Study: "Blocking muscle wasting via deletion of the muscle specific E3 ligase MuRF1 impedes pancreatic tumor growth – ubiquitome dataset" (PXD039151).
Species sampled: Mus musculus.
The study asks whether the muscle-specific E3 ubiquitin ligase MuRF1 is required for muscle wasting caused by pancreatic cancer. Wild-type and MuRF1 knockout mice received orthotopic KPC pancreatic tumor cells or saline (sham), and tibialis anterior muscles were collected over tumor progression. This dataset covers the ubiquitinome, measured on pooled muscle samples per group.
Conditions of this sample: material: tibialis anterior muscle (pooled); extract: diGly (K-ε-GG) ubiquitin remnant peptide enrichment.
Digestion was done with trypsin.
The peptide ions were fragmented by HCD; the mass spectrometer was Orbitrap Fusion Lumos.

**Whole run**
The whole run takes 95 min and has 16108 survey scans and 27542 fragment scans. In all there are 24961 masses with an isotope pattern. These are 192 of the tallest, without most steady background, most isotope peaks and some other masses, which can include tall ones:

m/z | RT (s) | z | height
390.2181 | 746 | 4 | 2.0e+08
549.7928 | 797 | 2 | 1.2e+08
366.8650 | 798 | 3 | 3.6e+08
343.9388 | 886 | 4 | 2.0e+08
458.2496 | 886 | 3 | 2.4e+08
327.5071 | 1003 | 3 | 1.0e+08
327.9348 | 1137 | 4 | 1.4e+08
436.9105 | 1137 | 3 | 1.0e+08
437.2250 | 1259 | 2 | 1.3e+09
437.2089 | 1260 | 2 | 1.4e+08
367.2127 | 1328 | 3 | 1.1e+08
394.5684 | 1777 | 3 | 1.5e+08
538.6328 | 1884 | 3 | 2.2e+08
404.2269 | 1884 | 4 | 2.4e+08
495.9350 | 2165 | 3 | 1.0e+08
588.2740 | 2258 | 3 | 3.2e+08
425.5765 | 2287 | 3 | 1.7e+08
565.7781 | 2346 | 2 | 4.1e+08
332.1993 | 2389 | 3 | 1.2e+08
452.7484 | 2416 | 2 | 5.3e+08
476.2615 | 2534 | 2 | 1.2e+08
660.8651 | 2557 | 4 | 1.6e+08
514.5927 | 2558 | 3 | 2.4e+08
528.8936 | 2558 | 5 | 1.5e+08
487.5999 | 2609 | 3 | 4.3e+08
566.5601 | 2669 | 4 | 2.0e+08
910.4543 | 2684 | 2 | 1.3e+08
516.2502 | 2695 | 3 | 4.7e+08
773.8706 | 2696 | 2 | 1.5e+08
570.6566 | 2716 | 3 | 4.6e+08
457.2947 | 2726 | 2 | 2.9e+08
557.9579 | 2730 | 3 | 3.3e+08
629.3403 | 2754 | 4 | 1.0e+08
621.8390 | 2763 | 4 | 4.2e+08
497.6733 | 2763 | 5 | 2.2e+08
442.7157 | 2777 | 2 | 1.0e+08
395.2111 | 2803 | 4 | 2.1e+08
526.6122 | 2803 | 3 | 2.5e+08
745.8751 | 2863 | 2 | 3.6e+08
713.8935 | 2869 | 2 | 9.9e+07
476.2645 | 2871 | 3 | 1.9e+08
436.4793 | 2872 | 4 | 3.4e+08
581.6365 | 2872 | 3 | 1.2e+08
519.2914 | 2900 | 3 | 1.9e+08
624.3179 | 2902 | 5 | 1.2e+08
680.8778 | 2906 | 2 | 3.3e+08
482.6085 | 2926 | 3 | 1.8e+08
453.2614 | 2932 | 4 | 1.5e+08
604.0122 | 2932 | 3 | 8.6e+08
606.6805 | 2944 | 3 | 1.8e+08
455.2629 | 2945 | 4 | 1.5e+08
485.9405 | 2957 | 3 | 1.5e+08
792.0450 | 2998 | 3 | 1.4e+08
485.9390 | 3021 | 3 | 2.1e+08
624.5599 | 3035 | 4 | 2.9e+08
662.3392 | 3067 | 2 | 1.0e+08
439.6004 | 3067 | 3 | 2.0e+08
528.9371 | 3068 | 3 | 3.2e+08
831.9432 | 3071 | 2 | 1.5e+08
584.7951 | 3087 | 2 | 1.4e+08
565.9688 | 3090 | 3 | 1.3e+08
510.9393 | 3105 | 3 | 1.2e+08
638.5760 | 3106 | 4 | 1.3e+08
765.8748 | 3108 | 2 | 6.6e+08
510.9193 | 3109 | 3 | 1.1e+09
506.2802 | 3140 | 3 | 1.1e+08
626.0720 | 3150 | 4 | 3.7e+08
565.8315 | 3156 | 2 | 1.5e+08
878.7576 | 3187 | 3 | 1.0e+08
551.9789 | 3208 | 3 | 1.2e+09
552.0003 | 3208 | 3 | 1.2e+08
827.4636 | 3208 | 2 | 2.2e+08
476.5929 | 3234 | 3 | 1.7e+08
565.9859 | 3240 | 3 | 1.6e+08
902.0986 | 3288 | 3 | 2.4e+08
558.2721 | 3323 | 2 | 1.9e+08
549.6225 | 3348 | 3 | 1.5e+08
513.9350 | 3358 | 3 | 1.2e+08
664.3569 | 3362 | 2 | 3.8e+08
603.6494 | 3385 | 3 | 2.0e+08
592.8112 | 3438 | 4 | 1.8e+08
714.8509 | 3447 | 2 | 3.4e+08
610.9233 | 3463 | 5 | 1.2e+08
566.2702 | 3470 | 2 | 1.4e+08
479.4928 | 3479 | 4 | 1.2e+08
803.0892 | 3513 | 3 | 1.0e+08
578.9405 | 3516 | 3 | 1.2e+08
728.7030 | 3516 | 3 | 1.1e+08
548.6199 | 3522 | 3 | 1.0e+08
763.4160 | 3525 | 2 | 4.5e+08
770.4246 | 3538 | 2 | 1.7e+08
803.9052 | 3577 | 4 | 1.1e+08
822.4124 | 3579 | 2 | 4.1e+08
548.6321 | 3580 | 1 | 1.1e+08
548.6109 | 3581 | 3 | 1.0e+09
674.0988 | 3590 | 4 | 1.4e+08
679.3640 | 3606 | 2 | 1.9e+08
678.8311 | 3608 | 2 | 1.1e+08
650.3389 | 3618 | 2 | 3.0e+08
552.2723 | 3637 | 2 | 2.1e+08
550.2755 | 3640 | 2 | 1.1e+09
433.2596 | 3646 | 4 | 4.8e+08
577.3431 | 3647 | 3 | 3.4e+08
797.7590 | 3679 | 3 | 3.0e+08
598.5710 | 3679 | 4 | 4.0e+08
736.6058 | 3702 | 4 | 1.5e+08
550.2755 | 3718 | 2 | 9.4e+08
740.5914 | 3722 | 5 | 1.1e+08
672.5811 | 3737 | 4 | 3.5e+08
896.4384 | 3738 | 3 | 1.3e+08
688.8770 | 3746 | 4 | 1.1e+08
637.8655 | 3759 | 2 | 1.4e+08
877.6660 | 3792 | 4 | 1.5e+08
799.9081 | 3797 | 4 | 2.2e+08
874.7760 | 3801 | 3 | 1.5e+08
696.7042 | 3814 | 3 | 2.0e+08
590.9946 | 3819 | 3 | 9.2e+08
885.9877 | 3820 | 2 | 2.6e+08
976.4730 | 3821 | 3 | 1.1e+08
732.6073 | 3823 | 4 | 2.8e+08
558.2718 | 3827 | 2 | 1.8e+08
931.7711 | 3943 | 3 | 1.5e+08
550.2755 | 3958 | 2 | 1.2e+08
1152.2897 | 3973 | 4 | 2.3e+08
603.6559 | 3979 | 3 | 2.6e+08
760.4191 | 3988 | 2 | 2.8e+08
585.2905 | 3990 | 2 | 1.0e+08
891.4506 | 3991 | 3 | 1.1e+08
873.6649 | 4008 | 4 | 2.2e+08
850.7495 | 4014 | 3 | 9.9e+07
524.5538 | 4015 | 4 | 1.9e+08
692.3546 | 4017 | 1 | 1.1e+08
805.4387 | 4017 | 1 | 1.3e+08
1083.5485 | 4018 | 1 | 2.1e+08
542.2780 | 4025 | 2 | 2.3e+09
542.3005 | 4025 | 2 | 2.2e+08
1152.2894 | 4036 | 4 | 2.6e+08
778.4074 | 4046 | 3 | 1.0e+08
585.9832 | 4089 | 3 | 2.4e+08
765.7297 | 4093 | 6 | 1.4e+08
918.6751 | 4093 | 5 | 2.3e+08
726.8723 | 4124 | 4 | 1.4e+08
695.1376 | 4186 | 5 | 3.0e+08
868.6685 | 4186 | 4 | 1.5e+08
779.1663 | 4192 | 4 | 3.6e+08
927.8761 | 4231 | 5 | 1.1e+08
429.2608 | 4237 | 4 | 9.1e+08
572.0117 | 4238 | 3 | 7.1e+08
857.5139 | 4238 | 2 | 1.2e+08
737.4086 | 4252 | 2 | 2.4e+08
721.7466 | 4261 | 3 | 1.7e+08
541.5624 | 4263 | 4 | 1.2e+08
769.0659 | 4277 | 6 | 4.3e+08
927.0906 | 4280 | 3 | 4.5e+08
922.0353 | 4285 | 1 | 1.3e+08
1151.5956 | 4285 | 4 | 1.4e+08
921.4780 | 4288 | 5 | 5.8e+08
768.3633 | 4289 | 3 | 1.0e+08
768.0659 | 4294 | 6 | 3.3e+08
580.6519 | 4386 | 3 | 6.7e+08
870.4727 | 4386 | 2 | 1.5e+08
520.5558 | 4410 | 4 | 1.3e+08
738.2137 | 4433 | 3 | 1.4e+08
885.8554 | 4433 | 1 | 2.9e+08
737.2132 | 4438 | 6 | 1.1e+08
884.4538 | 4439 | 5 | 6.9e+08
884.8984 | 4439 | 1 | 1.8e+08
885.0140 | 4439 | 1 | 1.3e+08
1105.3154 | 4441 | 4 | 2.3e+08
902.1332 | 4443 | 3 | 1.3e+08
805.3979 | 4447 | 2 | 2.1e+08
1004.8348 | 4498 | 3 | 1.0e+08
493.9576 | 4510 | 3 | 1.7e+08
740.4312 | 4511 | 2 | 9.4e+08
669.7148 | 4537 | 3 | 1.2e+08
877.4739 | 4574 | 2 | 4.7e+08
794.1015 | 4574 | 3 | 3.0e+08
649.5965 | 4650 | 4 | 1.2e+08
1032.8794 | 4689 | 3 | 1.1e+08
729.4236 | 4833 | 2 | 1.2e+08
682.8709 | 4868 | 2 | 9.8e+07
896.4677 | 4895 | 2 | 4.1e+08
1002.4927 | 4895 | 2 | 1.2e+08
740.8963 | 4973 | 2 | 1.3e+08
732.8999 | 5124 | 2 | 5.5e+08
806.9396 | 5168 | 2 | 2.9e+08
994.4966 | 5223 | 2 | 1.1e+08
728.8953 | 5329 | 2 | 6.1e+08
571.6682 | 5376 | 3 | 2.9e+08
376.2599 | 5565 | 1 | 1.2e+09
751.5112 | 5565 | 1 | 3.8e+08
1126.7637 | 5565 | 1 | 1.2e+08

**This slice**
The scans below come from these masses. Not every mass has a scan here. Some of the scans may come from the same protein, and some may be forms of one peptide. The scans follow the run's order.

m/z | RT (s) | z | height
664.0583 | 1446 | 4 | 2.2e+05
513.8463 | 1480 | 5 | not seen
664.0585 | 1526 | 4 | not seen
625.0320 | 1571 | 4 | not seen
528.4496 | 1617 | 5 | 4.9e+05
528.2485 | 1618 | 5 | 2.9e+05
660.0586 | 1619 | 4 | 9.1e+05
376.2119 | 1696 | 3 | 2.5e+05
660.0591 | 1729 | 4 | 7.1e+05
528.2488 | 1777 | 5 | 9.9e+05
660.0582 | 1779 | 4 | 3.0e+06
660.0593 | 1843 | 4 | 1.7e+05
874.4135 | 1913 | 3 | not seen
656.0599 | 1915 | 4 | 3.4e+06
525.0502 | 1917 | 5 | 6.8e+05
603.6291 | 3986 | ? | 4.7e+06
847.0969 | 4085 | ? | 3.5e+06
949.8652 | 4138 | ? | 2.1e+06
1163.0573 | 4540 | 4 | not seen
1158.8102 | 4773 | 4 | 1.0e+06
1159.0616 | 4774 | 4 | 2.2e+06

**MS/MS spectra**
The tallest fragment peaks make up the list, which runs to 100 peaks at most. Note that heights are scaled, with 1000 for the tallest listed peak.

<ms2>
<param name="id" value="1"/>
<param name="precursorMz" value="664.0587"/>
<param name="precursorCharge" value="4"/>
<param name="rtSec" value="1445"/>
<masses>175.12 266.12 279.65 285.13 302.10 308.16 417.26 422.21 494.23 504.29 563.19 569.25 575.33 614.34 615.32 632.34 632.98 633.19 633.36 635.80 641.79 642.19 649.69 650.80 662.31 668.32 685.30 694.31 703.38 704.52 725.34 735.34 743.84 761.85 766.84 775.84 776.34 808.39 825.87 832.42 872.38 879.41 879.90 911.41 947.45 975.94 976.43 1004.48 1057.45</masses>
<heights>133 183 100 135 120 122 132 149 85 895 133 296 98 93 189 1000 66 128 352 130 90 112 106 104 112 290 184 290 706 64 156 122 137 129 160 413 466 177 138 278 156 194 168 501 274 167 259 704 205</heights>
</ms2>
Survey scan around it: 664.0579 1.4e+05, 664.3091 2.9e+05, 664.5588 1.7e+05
Matched peaks:
175.12,y1
417.26,y2
504.29,y3
632.34,y4
703.38,y5
832.42,y6
947.45,y7
1004.48,y8
266.12,b2
422.21,b4
569.25,b5
285.13,b5^2+
668.32,b6
725.34,b7
872.38,b8
1057.45,b10
650.80,b12^2+
694.31,b13^2+
775.84,b14^2+
911.41,b17^2+
975.94,b18^2+
614.34,y4-H2O
615.32,y4-NH3
308.16,y4-NH3^2+
494.23,y8-NH3^2+
641.79,b12-H2O^2+
685.30,b13-H2O^2+
766.84,b14-H2O^2+
302.10,internal GDE
776.34,b14^2+ 13C
Best hit: HQGVM[Oxidation]VGM[Oxidation]GQKDSYVGDEAQSK[GG]R - 99%
From: Actin, alpha skeletal muscle (Acta1, P68134) (or a close relative)

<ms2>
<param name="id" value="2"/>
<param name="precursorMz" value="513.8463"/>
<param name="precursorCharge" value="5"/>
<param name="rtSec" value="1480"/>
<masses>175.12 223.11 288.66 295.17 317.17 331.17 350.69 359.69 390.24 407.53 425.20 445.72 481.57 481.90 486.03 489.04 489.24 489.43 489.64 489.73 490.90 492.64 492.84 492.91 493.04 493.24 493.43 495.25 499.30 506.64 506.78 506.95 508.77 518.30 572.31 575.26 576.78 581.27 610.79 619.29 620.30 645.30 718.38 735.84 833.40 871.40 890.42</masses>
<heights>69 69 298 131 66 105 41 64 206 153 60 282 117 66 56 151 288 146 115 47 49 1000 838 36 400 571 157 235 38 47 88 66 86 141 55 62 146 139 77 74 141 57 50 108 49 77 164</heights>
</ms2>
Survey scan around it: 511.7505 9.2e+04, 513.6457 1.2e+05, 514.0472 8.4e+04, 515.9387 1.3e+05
Matched peaks:
175.12,y1
390.24,y3
518.30,y4
295.17,y5^2+
718.38,y6
359.69,y6^2+
833.40,y7
890.42,y8
445.72,y8^2+
495.25,y9^2+
576.78,y10^2+
620.30,y11^2+
619.29,y17^3+
572.31,y5-NH3
350.69,y6-H2O^2+
Best hit: [Acetyl]-HQGVM[Oxidation]VGMGQKDSYVGDEAQSKR - 45%; else [Acetyl]-HQGVMVGM[Oxidation]GQKDSYVGDEAQSKR - 40%
Localization is not certain.
From: Actin, alpha skeletal muscle (Acta1, P68134) (or a close relative)

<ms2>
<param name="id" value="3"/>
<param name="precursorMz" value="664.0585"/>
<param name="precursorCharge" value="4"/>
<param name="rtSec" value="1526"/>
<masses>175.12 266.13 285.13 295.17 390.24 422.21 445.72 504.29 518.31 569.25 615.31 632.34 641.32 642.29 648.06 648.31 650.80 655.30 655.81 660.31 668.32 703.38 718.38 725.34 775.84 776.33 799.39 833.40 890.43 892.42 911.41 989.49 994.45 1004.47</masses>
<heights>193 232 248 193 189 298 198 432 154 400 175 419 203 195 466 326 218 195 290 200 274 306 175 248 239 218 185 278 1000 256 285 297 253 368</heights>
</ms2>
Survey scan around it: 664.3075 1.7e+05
Same precursor as scan 1. A modification may sit on another residue here, which would move the fragments between the two sites. The peaks in common include that scan's b2, b4, b5, b5^2+, b6, b7 and y1.
Matched peaks:
175.12,y1
390.24,y3
518.31,y4
295.17,y5^2+
718.38,y6
833.40,y7
890.43,y8
445.72,y8^2+
989.49,y9
266.13,b2
422.21,b4
569.25,b5
285.13,b5^2+
668.32,b6
725.34,b7
648.06,prec-CH4SO^4+
648.31,prec-CH4SO^4+ 13C
Best hit: HQGVM[Oxidation]VGM[Oxidation]GQK[GG]DSYVGDEAQSKR - 60%; else HQGVM[Oxidation]VGM[Oxidation]GQKDSYVGDEAQSK[GG]R - 35%
Localization is not certain.
From: Actin, alpha skeletal muscle (Acta1, P68134) (or a close relative)

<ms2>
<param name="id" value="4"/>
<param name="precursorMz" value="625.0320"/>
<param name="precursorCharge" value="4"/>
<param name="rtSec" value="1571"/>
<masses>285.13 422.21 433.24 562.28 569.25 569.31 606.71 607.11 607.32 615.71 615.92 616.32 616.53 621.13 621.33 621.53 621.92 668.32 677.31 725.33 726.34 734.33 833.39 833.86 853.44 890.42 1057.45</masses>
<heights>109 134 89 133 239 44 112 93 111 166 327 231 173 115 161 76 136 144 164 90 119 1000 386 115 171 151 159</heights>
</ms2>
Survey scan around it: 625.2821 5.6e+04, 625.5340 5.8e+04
Compared with scan 1, the neutral mass is about 156.11 Da lighter. The peaks in common include that scan's b4, b5, b5^2+, b6, b7 and b10.
Matched peaks:
433.24,y4
562.28,y5
677.31,y6
734.33,y7
833.39,y8
422.21,b4
569.25,b5
285.13,b5^2+
668.32,b6
725.33,b7
1057.45,b10
Best hit: HQGVM[Oxidation]VGM[Oxidation]GQK[GG]DSYVGDEAQSK - 90%
From: Actin, alpha skeletal muscle (Acta1, P68134) (or a close relative)

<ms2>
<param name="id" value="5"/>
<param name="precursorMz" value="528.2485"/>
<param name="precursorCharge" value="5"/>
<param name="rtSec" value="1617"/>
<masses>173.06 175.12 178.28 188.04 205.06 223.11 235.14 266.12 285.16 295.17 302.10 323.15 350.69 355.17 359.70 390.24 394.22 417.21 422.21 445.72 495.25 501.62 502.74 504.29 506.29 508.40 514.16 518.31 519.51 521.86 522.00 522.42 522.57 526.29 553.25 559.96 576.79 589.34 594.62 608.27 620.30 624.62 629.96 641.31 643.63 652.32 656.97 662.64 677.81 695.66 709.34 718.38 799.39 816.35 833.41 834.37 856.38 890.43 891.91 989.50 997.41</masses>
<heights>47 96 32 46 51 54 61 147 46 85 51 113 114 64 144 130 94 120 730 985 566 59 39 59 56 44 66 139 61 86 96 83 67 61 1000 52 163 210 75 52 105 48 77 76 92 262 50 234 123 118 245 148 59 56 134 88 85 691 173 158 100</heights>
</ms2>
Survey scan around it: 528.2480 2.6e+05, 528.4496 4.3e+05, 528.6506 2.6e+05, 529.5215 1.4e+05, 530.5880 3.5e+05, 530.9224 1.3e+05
Relative to scan 1, the neutral mass is about 16.00 Da lighter. Recurring here: scan 1's b2, b4 and y1. Shifted by that mass: that scan's b5 to 553.25, b6 to 652.32, b7 to 709.34, b8 to 856.38.
Matched peaks:
175.12,y1
390.24,y3
518.31,y4
589.34,y5
295.17,y5^2+
718.38,y6
359.70,y6^2+
833.41,y7
417.21,y7^2+
890.43,y8
445.72,y8^2+
989.50,y9
495.25,y9^2+
576.79,y10^2+
620.30,y11^2+
677.81,y12^2+
594.62,y15^3+
643.63,y16^3+
662.64,y17^3+
695.66,y18^3+
266.12,b2
323.15,b3
422.21,b4
553.25,b5
652.32,b6
709.34,b7
355.17,b7^2+
856.38,b8
350.69,y6-H2O^2+
816.35,b14-NH3^2+
394.22,a4
173.06,internal GD
205.06,internal GM[Oxidation]
285.16,internal QGV
302.10,internal GDE
608.27,internal K[GG]DSY
Best hit: HQGVMVGM[Oxidation]GQK[GG]DSYVGDEAQSKR - 99%
From: Actin, alpha skeletal muscle (Acta1, P68134) (or a close relative)

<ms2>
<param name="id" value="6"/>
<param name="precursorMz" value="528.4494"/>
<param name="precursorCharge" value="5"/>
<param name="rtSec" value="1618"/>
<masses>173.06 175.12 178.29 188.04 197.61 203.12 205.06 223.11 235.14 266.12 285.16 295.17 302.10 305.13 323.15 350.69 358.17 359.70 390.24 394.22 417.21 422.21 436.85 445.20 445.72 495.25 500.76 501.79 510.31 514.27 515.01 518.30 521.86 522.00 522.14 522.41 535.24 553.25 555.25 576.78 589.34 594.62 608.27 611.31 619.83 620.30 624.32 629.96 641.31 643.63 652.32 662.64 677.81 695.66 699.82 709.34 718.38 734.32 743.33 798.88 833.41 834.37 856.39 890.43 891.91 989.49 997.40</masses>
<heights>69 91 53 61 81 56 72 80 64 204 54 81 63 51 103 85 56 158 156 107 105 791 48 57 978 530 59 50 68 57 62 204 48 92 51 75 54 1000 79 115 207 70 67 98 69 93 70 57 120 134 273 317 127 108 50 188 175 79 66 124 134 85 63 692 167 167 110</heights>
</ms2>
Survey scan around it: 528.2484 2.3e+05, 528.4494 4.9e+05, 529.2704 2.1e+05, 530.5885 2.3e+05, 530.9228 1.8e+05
Matched peaks:
175.12,y1
390.24,y3
518.30,y4
589.34,y5
295.17,y5^2+
718.38,y6
359.70,y6^2+
833.41,y7
417.21,y7^2+
890.43,y8
445.72,y8^2+
989.49,y9
495.25,y9^2+
576.78,y10^2+
620.30,y11^2+
677.81,y12^2+
798.88,y13^2+
594.62,y15^3+
643.63,y16^3+
662.64,y17^3+
695.66,y18^3+
266.12,b2
323.15,b3
422.21,b4
553.25,b5
652.32,b6
709.34,b7
856.39,b8
699.82,b12^2+
743.33,b13^2+
350.69,y6-H2O^2+
305.13,b3-H2O
535.24,b5-H2O
734.32,b13-H2O^2+
394.22,a4
173.06,internal GD
205.06,internal GM[Oxidation]
285.16,internal QGV
302.10,internal GDE
608.27,internal K[GG]DSY
Best hit: HQGVMVGM[Oxidation]GQK[GG]DSYVGDEAQSKR selected as M+1 - 99%
From: Actin, alpha skeletal muscle (Acta1, P68134) (or a close relative)

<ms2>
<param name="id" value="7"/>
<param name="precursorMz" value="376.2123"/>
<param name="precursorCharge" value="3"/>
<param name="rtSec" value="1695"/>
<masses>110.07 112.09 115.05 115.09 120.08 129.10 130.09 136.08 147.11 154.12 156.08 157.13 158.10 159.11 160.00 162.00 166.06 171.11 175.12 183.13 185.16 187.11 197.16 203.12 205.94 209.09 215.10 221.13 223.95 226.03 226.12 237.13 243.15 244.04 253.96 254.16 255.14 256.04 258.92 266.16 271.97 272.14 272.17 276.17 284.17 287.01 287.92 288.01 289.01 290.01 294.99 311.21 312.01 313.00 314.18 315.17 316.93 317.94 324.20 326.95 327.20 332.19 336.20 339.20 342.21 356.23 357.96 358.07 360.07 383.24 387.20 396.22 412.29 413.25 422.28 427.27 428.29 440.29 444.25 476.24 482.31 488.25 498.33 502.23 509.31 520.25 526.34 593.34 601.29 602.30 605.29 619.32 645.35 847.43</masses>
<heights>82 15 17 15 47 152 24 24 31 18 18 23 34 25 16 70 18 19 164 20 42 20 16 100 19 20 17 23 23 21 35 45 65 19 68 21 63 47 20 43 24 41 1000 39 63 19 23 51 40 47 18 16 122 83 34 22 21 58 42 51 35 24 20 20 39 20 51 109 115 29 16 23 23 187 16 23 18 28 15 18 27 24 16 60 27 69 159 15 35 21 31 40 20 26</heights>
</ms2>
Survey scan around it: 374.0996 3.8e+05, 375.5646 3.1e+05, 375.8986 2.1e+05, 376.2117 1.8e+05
Matched peaks:
175.12,y1
272.17,y2
387.20,y3
502.23,y4
601.29,y5
243.15,b2
342.21,b3
413.25,b4
526.34,b5
254.16,y2-H2O
255.14,y2-NH3
226.12,b2-NH3
324.20,b3-H2O
396.22,b4-NH3
509.31,b5-NH3
171.11,internal VA
187.11,internal VD-CO
215.10,internal VD
412.29,internal KVAI
112.09,imm. R-NH3
Best hit: NKVAIVDDPR - 99%
From: Myosin-binding protein C, slow-type (Mybpc1, A0A571BEN1)

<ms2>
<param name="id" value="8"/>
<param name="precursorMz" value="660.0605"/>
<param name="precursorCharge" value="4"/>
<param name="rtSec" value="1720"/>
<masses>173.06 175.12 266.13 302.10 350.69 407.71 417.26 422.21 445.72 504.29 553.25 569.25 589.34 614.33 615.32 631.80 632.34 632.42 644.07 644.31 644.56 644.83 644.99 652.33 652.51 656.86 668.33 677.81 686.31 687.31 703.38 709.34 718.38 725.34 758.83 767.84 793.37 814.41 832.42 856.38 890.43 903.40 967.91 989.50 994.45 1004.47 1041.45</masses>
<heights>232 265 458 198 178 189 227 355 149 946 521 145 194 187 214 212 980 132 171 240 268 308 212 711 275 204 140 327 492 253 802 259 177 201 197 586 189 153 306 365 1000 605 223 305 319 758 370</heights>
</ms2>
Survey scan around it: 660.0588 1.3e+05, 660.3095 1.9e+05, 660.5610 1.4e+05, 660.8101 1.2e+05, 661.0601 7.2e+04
Same neutral mass as scan 5, in a different charge state, but 2 min later. A modification may sit on another residue here, which would move the fragments between the two sites. Shared peaks include scan 5's b2, b4, b5, b6, b7, b8 and y1.
Matched peaks:
175.12,y1
417.26,y2
504.29,y3
632.34,y4
703.38,y5
832.42,y6
1004.47,y8
266.13,b2
422.21,b4
553.25,b5
652.33,b6
709.34,b7
856.38,b8
1041.45,b10
686.31,b13^2+
767.84,b14^2+
903.40,b17^2+
967.91,b18^2+
614.33,y4-H2O
615.32,y4-NH3
814.41,y6-H2O
407.71,y6-H2O^2+
668.33,y11-H2O^2+
758.83,b14-H2O^2+
173.06,internal GD
302.10,internal GDE
Best hit: HQGVMVGM[Oxidation]GQKDSYVGDEAQSK[GG]R - 80%; else HQGVM[Oxidation]VGMGQKDSYVGDEAQSK[GG]R - 20%
Localization is not certain.
From: Actin, alpha skeletal muscle (Acta1, P68134) (or a close relative)

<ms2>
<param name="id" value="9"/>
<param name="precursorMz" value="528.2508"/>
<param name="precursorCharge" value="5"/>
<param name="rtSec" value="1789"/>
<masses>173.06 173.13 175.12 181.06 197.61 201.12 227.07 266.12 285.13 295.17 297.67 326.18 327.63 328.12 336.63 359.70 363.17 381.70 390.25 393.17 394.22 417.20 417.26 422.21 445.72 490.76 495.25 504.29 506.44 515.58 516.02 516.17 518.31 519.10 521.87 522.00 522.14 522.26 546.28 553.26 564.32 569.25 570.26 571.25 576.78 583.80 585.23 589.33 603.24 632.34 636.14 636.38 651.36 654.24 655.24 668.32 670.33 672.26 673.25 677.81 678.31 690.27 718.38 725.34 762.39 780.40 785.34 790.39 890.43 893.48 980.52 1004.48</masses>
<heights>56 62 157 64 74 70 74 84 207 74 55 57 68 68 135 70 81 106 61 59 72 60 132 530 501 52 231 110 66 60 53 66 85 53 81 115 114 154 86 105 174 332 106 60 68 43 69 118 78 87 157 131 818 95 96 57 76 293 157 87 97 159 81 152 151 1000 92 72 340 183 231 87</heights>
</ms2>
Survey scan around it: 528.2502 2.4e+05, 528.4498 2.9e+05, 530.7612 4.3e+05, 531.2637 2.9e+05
Same precursor as scan 5, but 3 min later. A modification may sit on another residue here, which would move the fragments between the two sites. Shared peaks include scan 5's y6, y6^2+, y7^2+, y8, y8^2+, y9^2+, y10^2+ and y12^2+.
Matched peaks:
175.12,y1
390.25,y3
518.31,y4
589.33,y5
295.17,y5^2+
718.38,y6
359.70,y6^2+
417.20,y7^2+
890.43,y8
445.72,y8^2+
495.25,y9^2+
576.78,y10^2+
677.81,y12^2+
266.12,b2
422.21,b4
569.25,b5
285.13,b5^2+
668.32,b6
725.34,b7
363.17,b7^2+
394.22,a4
678.31,y12^2+ 13C
Best hit: HQGVM[Oxidation]VGMGQK[GG]DSYVGDEAQSKR - 99%
From: Actin, alpha skeletal muscle (Acta1, P68134) (or a close relative)

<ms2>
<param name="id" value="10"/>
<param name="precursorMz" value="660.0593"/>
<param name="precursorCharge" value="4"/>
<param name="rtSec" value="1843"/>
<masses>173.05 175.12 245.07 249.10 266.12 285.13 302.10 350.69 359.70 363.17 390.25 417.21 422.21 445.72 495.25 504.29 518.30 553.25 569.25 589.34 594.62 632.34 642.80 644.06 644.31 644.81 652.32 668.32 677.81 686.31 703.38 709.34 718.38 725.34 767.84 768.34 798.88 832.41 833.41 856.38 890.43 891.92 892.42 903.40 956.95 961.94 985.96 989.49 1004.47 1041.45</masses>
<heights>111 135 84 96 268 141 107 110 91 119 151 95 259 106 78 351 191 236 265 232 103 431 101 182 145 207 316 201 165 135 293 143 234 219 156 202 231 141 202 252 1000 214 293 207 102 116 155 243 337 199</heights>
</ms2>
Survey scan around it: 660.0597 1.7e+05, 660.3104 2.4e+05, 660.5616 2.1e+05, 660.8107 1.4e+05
Same neutral mass as scan 5, at another charge, but 4 min later. A modification may sit on another residue here, which would move the fragments between the two sites. Shared peaks include scan 5's y7, y7^2+, y8, y8^2+, y9, y9^2+, y12^2+ and y15^3+.
Matched peaks:
175.12,y1
390.25,y3
518.30,y4
589.34,y5
718.38,y6
359.70,y6^2+
833.41,y7
417.21,y7^2+
890.43,y8
445.72,y8^2+
989.49,y9
495.25,y9^2+
677.81,y12^2+
798.88,y13^2+
594.62,y15^3+
956.95,y16^2+
266.12,b2
422.21,b4
569.25,b5
285.13,b5^2+
668.32,b6
725.34,b7
363.17,b7^2+
856.38,b8
1041.45,b10
350.69,y6-H2O^2+
249.10,b2-NH3
173.05,internal GD
245.07,internal DE
302.10,internal GDE
Best hit: HQGVM[Oxidation]VGMGQK[GG]DSYVGDEAQSKR - 95%
From: Actin, alpha skeletal muscle (Acta1, P68134) (or a close relative)

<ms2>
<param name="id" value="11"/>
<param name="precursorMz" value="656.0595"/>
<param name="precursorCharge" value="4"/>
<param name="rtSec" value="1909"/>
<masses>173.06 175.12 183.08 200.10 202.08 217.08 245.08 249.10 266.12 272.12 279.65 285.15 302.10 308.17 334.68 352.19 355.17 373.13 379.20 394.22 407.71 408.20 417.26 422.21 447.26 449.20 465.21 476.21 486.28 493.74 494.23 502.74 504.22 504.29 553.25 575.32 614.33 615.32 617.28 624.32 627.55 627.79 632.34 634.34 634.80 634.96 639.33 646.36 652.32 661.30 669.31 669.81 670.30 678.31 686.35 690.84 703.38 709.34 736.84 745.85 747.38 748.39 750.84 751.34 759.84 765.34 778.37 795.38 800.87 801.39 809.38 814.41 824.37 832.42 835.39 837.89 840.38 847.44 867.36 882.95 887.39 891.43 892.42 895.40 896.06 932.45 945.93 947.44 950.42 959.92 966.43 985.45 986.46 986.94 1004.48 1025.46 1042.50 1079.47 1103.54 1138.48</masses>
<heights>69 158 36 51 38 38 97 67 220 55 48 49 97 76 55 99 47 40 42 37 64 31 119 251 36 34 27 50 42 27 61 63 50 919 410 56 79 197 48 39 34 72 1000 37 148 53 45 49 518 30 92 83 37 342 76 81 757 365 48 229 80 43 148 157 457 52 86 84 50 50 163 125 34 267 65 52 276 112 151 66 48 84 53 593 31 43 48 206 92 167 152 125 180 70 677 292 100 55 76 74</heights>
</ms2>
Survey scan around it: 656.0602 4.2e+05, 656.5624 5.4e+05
Against scan 5, the neutral mass is about 16.00 Da lighter. Recurring here: that scan's b2, b4, b5, b6, b7, b7^2+ and y1. Shifted by that mass: scan 5's b8 to 840.38.
Matched peaks:
175.12,y1
417.26,y2
504.29,y3
632.34,y4
703.38,y5
352.19,y5^2+
832.42,y6
947.44,y7
1004.48,y8
502.74,y8^2+
1103.54,y9
891.43,y15^2+
985.45,y17^2+
266.12,b2
422.21,b4
553.25,b5
652.32,b6
709.34,b7
355.17,b7^2+
840.38,b8
449.20,b9^2+
1025.46,b10
634.80,b12^2+
678.31,b13^2+
759.84,b14^2+
809.38,b15^2+
837.89,b16^2+
895.40,b17^2+
959.92,b18^2+
614.33,y4-H2O
615.32,y4-NH3
308.17,y4-NH3^2+
686.35,y5-NH3
814.41,y6-H2O
407.71,y6-H2O^2+
408.20,y6-NH3^2+
986.46,y8-H2O
493.74,y8-H2O^2+
494.23,y8-NH3^2+
249.10,b2-NH3
504.22,b10-H2O^2+
750.84,b14-H2O^2+
800.87,b15-NH3^2+
394.22,a4
624.32,a6
173.06,internal GD
200.10,internal AQ
217.08,internal DE-CO
245.08,internal DE
272.12,internal VGD
285.15,internal QGV
302.10,internal GDE
373.13,internal GDEA
751.34,b14-H2O^2+ 13C
Best hit: HQGVMVGMGQKDSYVGDEAQSK[GG]R - 99%
From: Actin, alpha skeletal muscle (Acta1, P68134) (or a close relative)

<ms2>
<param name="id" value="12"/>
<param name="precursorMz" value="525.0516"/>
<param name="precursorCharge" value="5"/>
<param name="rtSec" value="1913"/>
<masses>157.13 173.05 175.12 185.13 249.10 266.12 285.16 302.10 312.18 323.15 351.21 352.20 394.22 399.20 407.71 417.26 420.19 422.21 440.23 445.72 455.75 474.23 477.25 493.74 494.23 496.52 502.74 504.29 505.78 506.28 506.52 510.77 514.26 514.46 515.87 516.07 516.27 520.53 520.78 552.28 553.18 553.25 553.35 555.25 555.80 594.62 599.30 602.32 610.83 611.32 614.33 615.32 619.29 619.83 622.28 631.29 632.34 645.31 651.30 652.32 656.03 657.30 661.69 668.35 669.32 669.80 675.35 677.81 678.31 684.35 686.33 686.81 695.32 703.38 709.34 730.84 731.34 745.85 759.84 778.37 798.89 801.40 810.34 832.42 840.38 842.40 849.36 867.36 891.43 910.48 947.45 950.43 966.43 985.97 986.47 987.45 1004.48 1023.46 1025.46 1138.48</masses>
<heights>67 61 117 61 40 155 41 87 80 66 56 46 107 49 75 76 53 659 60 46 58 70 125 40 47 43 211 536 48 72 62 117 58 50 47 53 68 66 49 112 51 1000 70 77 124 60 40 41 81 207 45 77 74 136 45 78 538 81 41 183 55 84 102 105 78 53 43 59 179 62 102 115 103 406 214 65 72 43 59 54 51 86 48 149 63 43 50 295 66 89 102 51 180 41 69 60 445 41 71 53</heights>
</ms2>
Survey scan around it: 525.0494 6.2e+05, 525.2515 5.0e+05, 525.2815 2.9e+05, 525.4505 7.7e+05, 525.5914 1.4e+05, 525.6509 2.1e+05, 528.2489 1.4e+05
Same neutral mass as scan 11, in a different charge state and at about the same time. Recurring here: scan 11's y4, y5, y5^2+, y6, y7, y8, y8^2+ and y15^2+.
Matched peaks:
175.12,y1
417.26,y2
504.29,y3
632.34,y4
703.38,y5
352.20,y5^2+
832.42,y6
947.45,y7
474.23,y7^2+
1004.48,y8
502.74,y8^2+
552.28,y9^2+
798.89,y13^2+
891.43,y15^2+
594.62,y15^3+
657.30,y17^3+
266.12,b2
323.15,b3
422.21,b4
553.25,b5
652.32,b6
709.34,b7
840.38,b8
1025.46,b10
678.31,b13^2+
759.84,b14^2+
614.33,y4-H2O
615.32,y4-NH3
407.71,y6-H2O^2+
986.47,y8-H2O
987.45,y8-NH3
493.74,y8-H2O^2+
494.23,y8-NH3^2+
249.10,b2-NH3
669.80,b13-NH3^2+
394.22,a4
173.05,internal GD
285.16,internal QGV
302.10,internal GDE
Best hit: HQGVMVGMGQKDSYVGDEAQSK[GG]R - 99%
From: Actin, alpha skeletal muscle (Acta1, P68134) (or a close relative)

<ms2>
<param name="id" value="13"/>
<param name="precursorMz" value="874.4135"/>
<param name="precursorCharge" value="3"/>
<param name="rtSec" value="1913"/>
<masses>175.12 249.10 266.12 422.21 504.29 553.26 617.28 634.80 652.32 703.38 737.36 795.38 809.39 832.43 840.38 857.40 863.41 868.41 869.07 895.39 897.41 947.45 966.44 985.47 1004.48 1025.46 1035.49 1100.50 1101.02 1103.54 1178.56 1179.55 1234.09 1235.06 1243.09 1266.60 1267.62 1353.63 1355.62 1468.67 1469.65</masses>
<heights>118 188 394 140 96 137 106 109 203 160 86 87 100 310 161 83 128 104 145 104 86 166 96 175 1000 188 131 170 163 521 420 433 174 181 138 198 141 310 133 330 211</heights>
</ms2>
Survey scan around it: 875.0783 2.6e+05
The same neutral mass as scan 12, in a different charge state and at about the same time. The peaks in common include scan 12's b8, b10, y1, y3, y5, y6, y7 and y8.
Matched peaks:
175.12,y1
504.29,y3
703.38,y5
832.43,y6
947.45,y7
1004.48,y8
1103.54,y9
1266.60,y10
1353.63,y11
1468.67,y12
985.47,y17^2+
1100.50,y19^2+
1178.56,y21^2+
266.12,b2
422.21,b4
553.26,b5
652.32,b6
840.38,b8
897.41,b9
1025.46,b10
634.80,b12^2+
1355.62,b13
809.39,b15^2+
895.39,b17^2+
1234.09,y22-NH3^2+
249.10,b2-NH3
868.41,prec-H2O^3+
Best hit: HQGVMVGMGQKDSYVGDEAQSK[GG]R - 99%
From: Actin, alpha skeletal muscle (Acta1, P68134) (or a close relative)

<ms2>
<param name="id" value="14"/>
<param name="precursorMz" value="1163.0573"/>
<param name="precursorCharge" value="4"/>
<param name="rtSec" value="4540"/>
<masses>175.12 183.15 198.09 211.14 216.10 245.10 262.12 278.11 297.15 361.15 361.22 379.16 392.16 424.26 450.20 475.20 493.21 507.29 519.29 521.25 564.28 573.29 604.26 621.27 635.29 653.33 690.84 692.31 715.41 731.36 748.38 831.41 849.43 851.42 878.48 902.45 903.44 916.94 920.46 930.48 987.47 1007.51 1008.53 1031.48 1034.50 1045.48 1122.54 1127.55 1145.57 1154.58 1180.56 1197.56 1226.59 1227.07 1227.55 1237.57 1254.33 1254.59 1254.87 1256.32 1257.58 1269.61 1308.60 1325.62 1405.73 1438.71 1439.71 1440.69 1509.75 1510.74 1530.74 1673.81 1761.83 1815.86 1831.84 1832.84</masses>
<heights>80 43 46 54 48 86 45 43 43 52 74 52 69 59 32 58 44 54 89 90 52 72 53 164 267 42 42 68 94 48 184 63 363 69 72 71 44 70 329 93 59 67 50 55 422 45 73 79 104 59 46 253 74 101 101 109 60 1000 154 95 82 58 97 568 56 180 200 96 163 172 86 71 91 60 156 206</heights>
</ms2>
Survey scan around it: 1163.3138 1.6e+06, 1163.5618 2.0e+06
Matched peaks:
175.12,y1
361.22,y3
521.25,y4
635.29,y5
748.38,y6
849.43,y7
920.46,y8
1034.50,y9
1197.56,y10
1254.59,y11
1325.62,y12
1438.71,y13
1509.75,y14
519.29,b4
715.41,b6
878.48,b7
1007.51,b8
1122.54,b9
1269.61,b10
1530.74,b12
1831.84,b15
831.41,y7-H2O
902.45,y8-H2O
903.44,y8-NH3
1237.57,y11-NH3
1308.60,y12-NH3
1154.58,y21-NH3^2+
183.15,internal PL-CO
198.09,internal NT-H2O
211.14,internal PL
216.10,internal NT
245.10,internal PM[Oxidation]
262.12,internal FN
278.11,internal YN
361.15,internal NTY-H2O
379.16,internal NTY
392.16,internal PM[Oxidation]F
424.26,internal PLVN
450.20,internal NTYA
604.26,internal PVYED
621.27,internal PM[Oxidation]FTQ
1439.71,y13 13C
1510.74,y14 13C
1832.84,b15 13C
Best hit: IYKNPVYEDFNFTEAPM[Oxidation]FTQPLVNTYAIAGYNATLNC[Carbamidomethyl]SVR selected as M+1 - 35%; else IYKNPVYEDFNFTEAPM[Oxidation]FTQPLVN[Deamidated]TYAIAGYNATLNC[Carbamidomethyl]SVR - 30%; else IYKNPVYEDFN[Deamidated]FTEAPM[Oxidation]FTQPLVNTYAIAGYNATLNC[Carbamidomethyl]SVR - 10%; else IYKNPVYEDFNFTEAP[Oxidation]MFTQPLVNTYAIAGYNATLNC[Carbamidomethyl]SVR selected as M+1 - 10%
From: Myosin-binding protein C, slow-type (Mybpc1, A0A571BEN1), if the peptide is right

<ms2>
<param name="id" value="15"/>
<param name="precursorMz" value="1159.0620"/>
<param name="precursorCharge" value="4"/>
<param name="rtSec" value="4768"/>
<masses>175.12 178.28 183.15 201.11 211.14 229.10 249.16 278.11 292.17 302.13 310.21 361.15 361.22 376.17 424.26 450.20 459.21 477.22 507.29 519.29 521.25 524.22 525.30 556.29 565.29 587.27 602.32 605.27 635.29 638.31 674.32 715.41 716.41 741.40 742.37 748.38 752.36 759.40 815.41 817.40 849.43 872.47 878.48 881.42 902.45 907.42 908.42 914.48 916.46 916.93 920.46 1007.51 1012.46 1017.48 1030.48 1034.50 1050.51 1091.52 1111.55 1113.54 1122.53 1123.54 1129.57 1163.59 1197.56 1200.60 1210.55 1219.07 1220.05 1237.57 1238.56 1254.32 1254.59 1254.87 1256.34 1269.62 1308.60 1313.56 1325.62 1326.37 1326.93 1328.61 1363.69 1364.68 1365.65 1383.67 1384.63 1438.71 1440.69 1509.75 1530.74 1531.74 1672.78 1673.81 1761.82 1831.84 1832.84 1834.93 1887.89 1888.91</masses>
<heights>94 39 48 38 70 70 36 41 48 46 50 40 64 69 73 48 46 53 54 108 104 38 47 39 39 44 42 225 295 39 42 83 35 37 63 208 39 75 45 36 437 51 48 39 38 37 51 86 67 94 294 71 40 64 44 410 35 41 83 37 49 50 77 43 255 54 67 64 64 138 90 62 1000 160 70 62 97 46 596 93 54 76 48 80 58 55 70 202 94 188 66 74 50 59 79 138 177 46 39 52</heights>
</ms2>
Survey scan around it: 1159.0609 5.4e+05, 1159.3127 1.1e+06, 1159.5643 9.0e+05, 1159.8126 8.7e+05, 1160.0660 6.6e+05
Matched peaks:
175.12,y1
361.22,y3
521.25,y4
635.29,y5
748.38,y6
849.43,y7
920.46,y8
1034.50,y9
1197.56,y10
1254.59,y11
1325.62,y12
1438.71,y13
1509.75,y14
1672.78,y15
1887.89,y17
1050.51,y19^2+
519.29,b4
715.41,b6
878.48,b7
1007.51,b8
1122.53,b9
1269.62,b10
1383.67,b11
1530.74,b12
1831.84,b15
1030.48,b17^2+
902.45,y8-H2O
1017.48,y9-NH3
1237.57,y11-NH3
1308.60,y12-NH3
1673.81,y30-NH3^2+
1365.65,b11-H2O
907.42,b15-H2O^2+
1364.68,b23-NH3^2+
249.16,a2
183.15,internal PL-CO
201.11,internal PM-CO
211.14,internal PL
229.10,internal PM
278.11,internal YN
292.17,internal YK
302.13,internal TEA
310.21,internal PLV
376.17,internal PMF
424.26,internal PLVN
450.20,internal NTYA
477.22,internal PMFT
525.30,internal PLVNT
605.27,internal PMFTQ
1123.54,b9 13C
1531.74,b12 13C
1832.84,b15 13C
Best hit: IYKNPVYEDFNFTEAPMFTQPLVNTYAIAGYNATLNC[Carbamidomethyl]SVR selected as M+1 - 75%; else IYKNPVYEDFNFTEAPMFTQ[Deamidated]PLVNTYAIAGYNATLNC[Carbamidomethyl]SVR - 10%
From: Myosin-binding protein C, slow-type (Mybpc1, A0A571BEN1)

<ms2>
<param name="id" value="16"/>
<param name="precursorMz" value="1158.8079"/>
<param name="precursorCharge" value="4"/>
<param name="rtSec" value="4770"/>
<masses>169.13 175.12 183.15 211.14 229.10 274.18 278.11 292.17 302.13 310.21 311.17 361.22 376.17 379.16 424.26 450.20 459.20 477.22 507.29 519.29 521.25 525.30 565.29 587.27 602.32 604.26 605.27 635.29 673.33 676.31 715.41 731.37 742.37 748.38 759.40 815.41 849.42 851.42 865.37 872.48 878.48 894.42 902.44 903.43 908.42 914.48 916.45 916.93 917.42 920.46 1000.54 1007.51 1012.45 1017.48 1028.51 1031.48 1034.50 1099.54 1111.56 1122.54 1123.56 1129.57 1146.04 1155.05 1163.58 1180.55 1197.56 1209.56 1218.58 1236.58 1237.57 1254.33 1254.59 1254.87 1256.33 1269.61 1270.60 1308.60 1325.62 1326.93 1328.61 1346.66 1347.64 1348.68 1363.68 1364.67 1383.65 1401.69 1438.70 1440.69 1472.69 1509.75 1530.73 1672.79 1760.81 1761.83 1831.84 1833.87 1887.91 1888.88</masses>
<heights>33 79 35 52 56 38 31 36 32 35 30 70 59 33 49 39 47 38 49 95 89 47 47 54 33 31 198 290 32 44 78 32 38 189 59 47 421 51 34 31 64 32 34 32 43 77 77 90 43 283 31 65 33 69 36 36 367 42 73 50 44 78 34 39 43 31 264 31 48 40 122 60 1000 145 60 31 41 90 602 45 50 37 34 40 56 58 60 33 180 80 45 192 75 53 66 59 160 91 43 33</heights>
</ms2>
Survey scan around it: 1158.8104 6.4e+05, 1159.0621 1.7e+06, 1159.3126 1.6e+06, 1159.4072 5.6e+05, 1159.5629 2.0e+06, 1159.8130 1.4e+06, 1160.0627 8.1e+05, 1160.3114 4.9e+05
Matched peaks:
175.12,y1
274.18,y2
361.22,y3
521.25,y4
635.29,y5
748.38,y6
849.42,y7
920.46,y8
1034.50,y9
1197.56,y10
1254.59,y11
1325.62,y12
1438.70,y13
1509.75,y14
1672.79,y15
1887.91,y17
519.29,b4
715.41,b6
878.48,b7
1007.51,b8
1122.54,b9
1269.61,b10
1383.65,b11
1530.73,b12
1760.81,b14
1831.84,b15
1218.58,b20^2+
902.44,y8-H2O
903.43,y8-NH3
1017.48,y9-NH3
1180.55,y10-NH3
1236.58,y11-H2O
1237.57,y11-NH3
1308.60,y12-NH3
1209.56,b20-H2O^2+
1364.67,b23-NH3^2+
183.15,internal PL-CO
211.14,internal PL
229.10,internal PM
278.11,internal YN
292.17,internal YK
302.13,internal TEA
310.21,internal PLV
311.17,internal NPV
376.17,internal PMF
379.16,internal NTY
424.26,internal PLVN
450.20,internal NTYA
477.22,internal PMFT
525.30,internal PLVNT
604.26,internal PVYED
605.27,internal PMFTQ
Best hit: IYKNPVYEDFNFTEAPMFTQPLVNTYAIAGYNATLNC[Carbamidomethyl]SVR - 99%
From: Myosin-binding protein C, slow-type (Mybpc1, A0A571BEN1)

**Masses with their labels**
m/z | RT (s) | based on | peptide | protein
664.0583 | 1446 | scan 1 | HQGVM[Oxidation]VGM[Oxidation]GQKDSYVGDEAQSK[GG]R | Acta1 (or a close relative)
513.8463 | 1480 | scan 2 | [Acetyl]-HQGVM[Oxidation]VGMGQKDSYVGDEAQSKR (site uncertain) | Acta1 (or a close relative)
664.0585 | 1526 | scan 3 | HQGVM[Oxidation]VGM[Oxidation]GQK[GG]DSYVGDEAQSKR (site uncertain) | Acta1 (or a close relative)
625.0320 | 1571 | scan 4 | HQGVM[Oxidation]VGM[Oxidation]GQK[GG]DSYVGDEAQSK | Acta1 (or a close relative)
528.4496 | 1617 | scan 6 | HQGVMVGM[Oxidation]GQK[GG]DSYVGDEAQSKR selected as M+1 | Acta1 (or a close relative)
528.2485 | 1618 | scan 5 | HQGVMVGM[Oxidation]GQK[GG]DSYVGDEAQSKR | Acta1 (or a close relative)
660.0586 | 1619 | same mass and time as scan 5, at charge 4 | HQGVMVGM[Oxidation]GQK[GG]DSYVGDEAQSKR | Acta1 (or a close relative)
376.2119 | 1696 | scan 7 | NKVAIVDDPR | Mybpc1
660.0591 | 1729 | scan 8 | HQGVMVGM[Oxidation]GQKDSYVGDEAQSK[GG]R (site uncertain) | Acta1 (or a close relative)
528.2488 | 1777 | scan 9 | HQGVM[Oxidation]VGMGQK[GG]DSYVGDEAQSKR | Acta1 (or a close relative)
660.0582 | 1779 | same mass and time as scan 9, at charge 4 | HQGVM[Oxidation]VGMGQK[GG]DSYVGDEAQSKR | Acta1 (or a close relative)
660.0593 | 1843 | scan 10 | HQGVM[Oxidation]VGMGQK[GG]DSYVGDEAQSKR | Acta1 (or a close relative)
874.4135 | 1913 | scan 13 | HQGVMVGMGQKDSYVGDEAQSK[GG]R | Acta1 (or a close relative)
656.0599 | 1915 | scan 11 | HQGVMVGMGQKDSYVGDEAQSK[GG]R | Acta1 (or a close relative)
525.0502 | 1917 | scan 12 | HQGVMVGMGQKDSYVGDEAQSK[GG]R | Acta1 (or a close relative)
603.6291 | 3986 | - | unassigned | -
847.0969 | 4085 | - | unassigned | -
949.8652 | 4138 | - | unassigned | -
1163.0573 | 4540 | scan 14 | IYKNPVYEDFNFTEAPM[Oxidation]FTQPLVNTYAIAGYNATLNC[Carbamidomethyl]SVR selected as M+1 (only a guess) | Mybpc1, if the peptide is right
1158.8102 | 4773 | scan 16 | IYKNPVYEDFNFTEAPMFTQPLVNTYAIAGYNATLNC[Carbamidomethyl]SVR | Mybpc1
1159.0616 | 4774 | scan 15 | IYKNPVYEDFNFTEAPMFTQPLVNTYAIAGYNATLNC[Carbamidomethyl]SVR selected as M+1 (modification uncertain) | Mybpc1

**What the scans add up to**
- Scans 1, 2, 3, 4, 5, 6, 8, 9, 10, 11, 12 and 13: 2 peptides of Actin, alpha skeletal muscle (Acta1, P68134). These scans cover residues 42-64 of its 377 residues. Each could also come from a close relative.
- Scans 7, 15 and 16: 2 peptides of Myosin-binding protein C, slow-type (Mybpc1, A0A571BEN1). These scans cover residues 1001-1040 and 1052-1061 of its 1139 residues. Scan 14 may belong here too.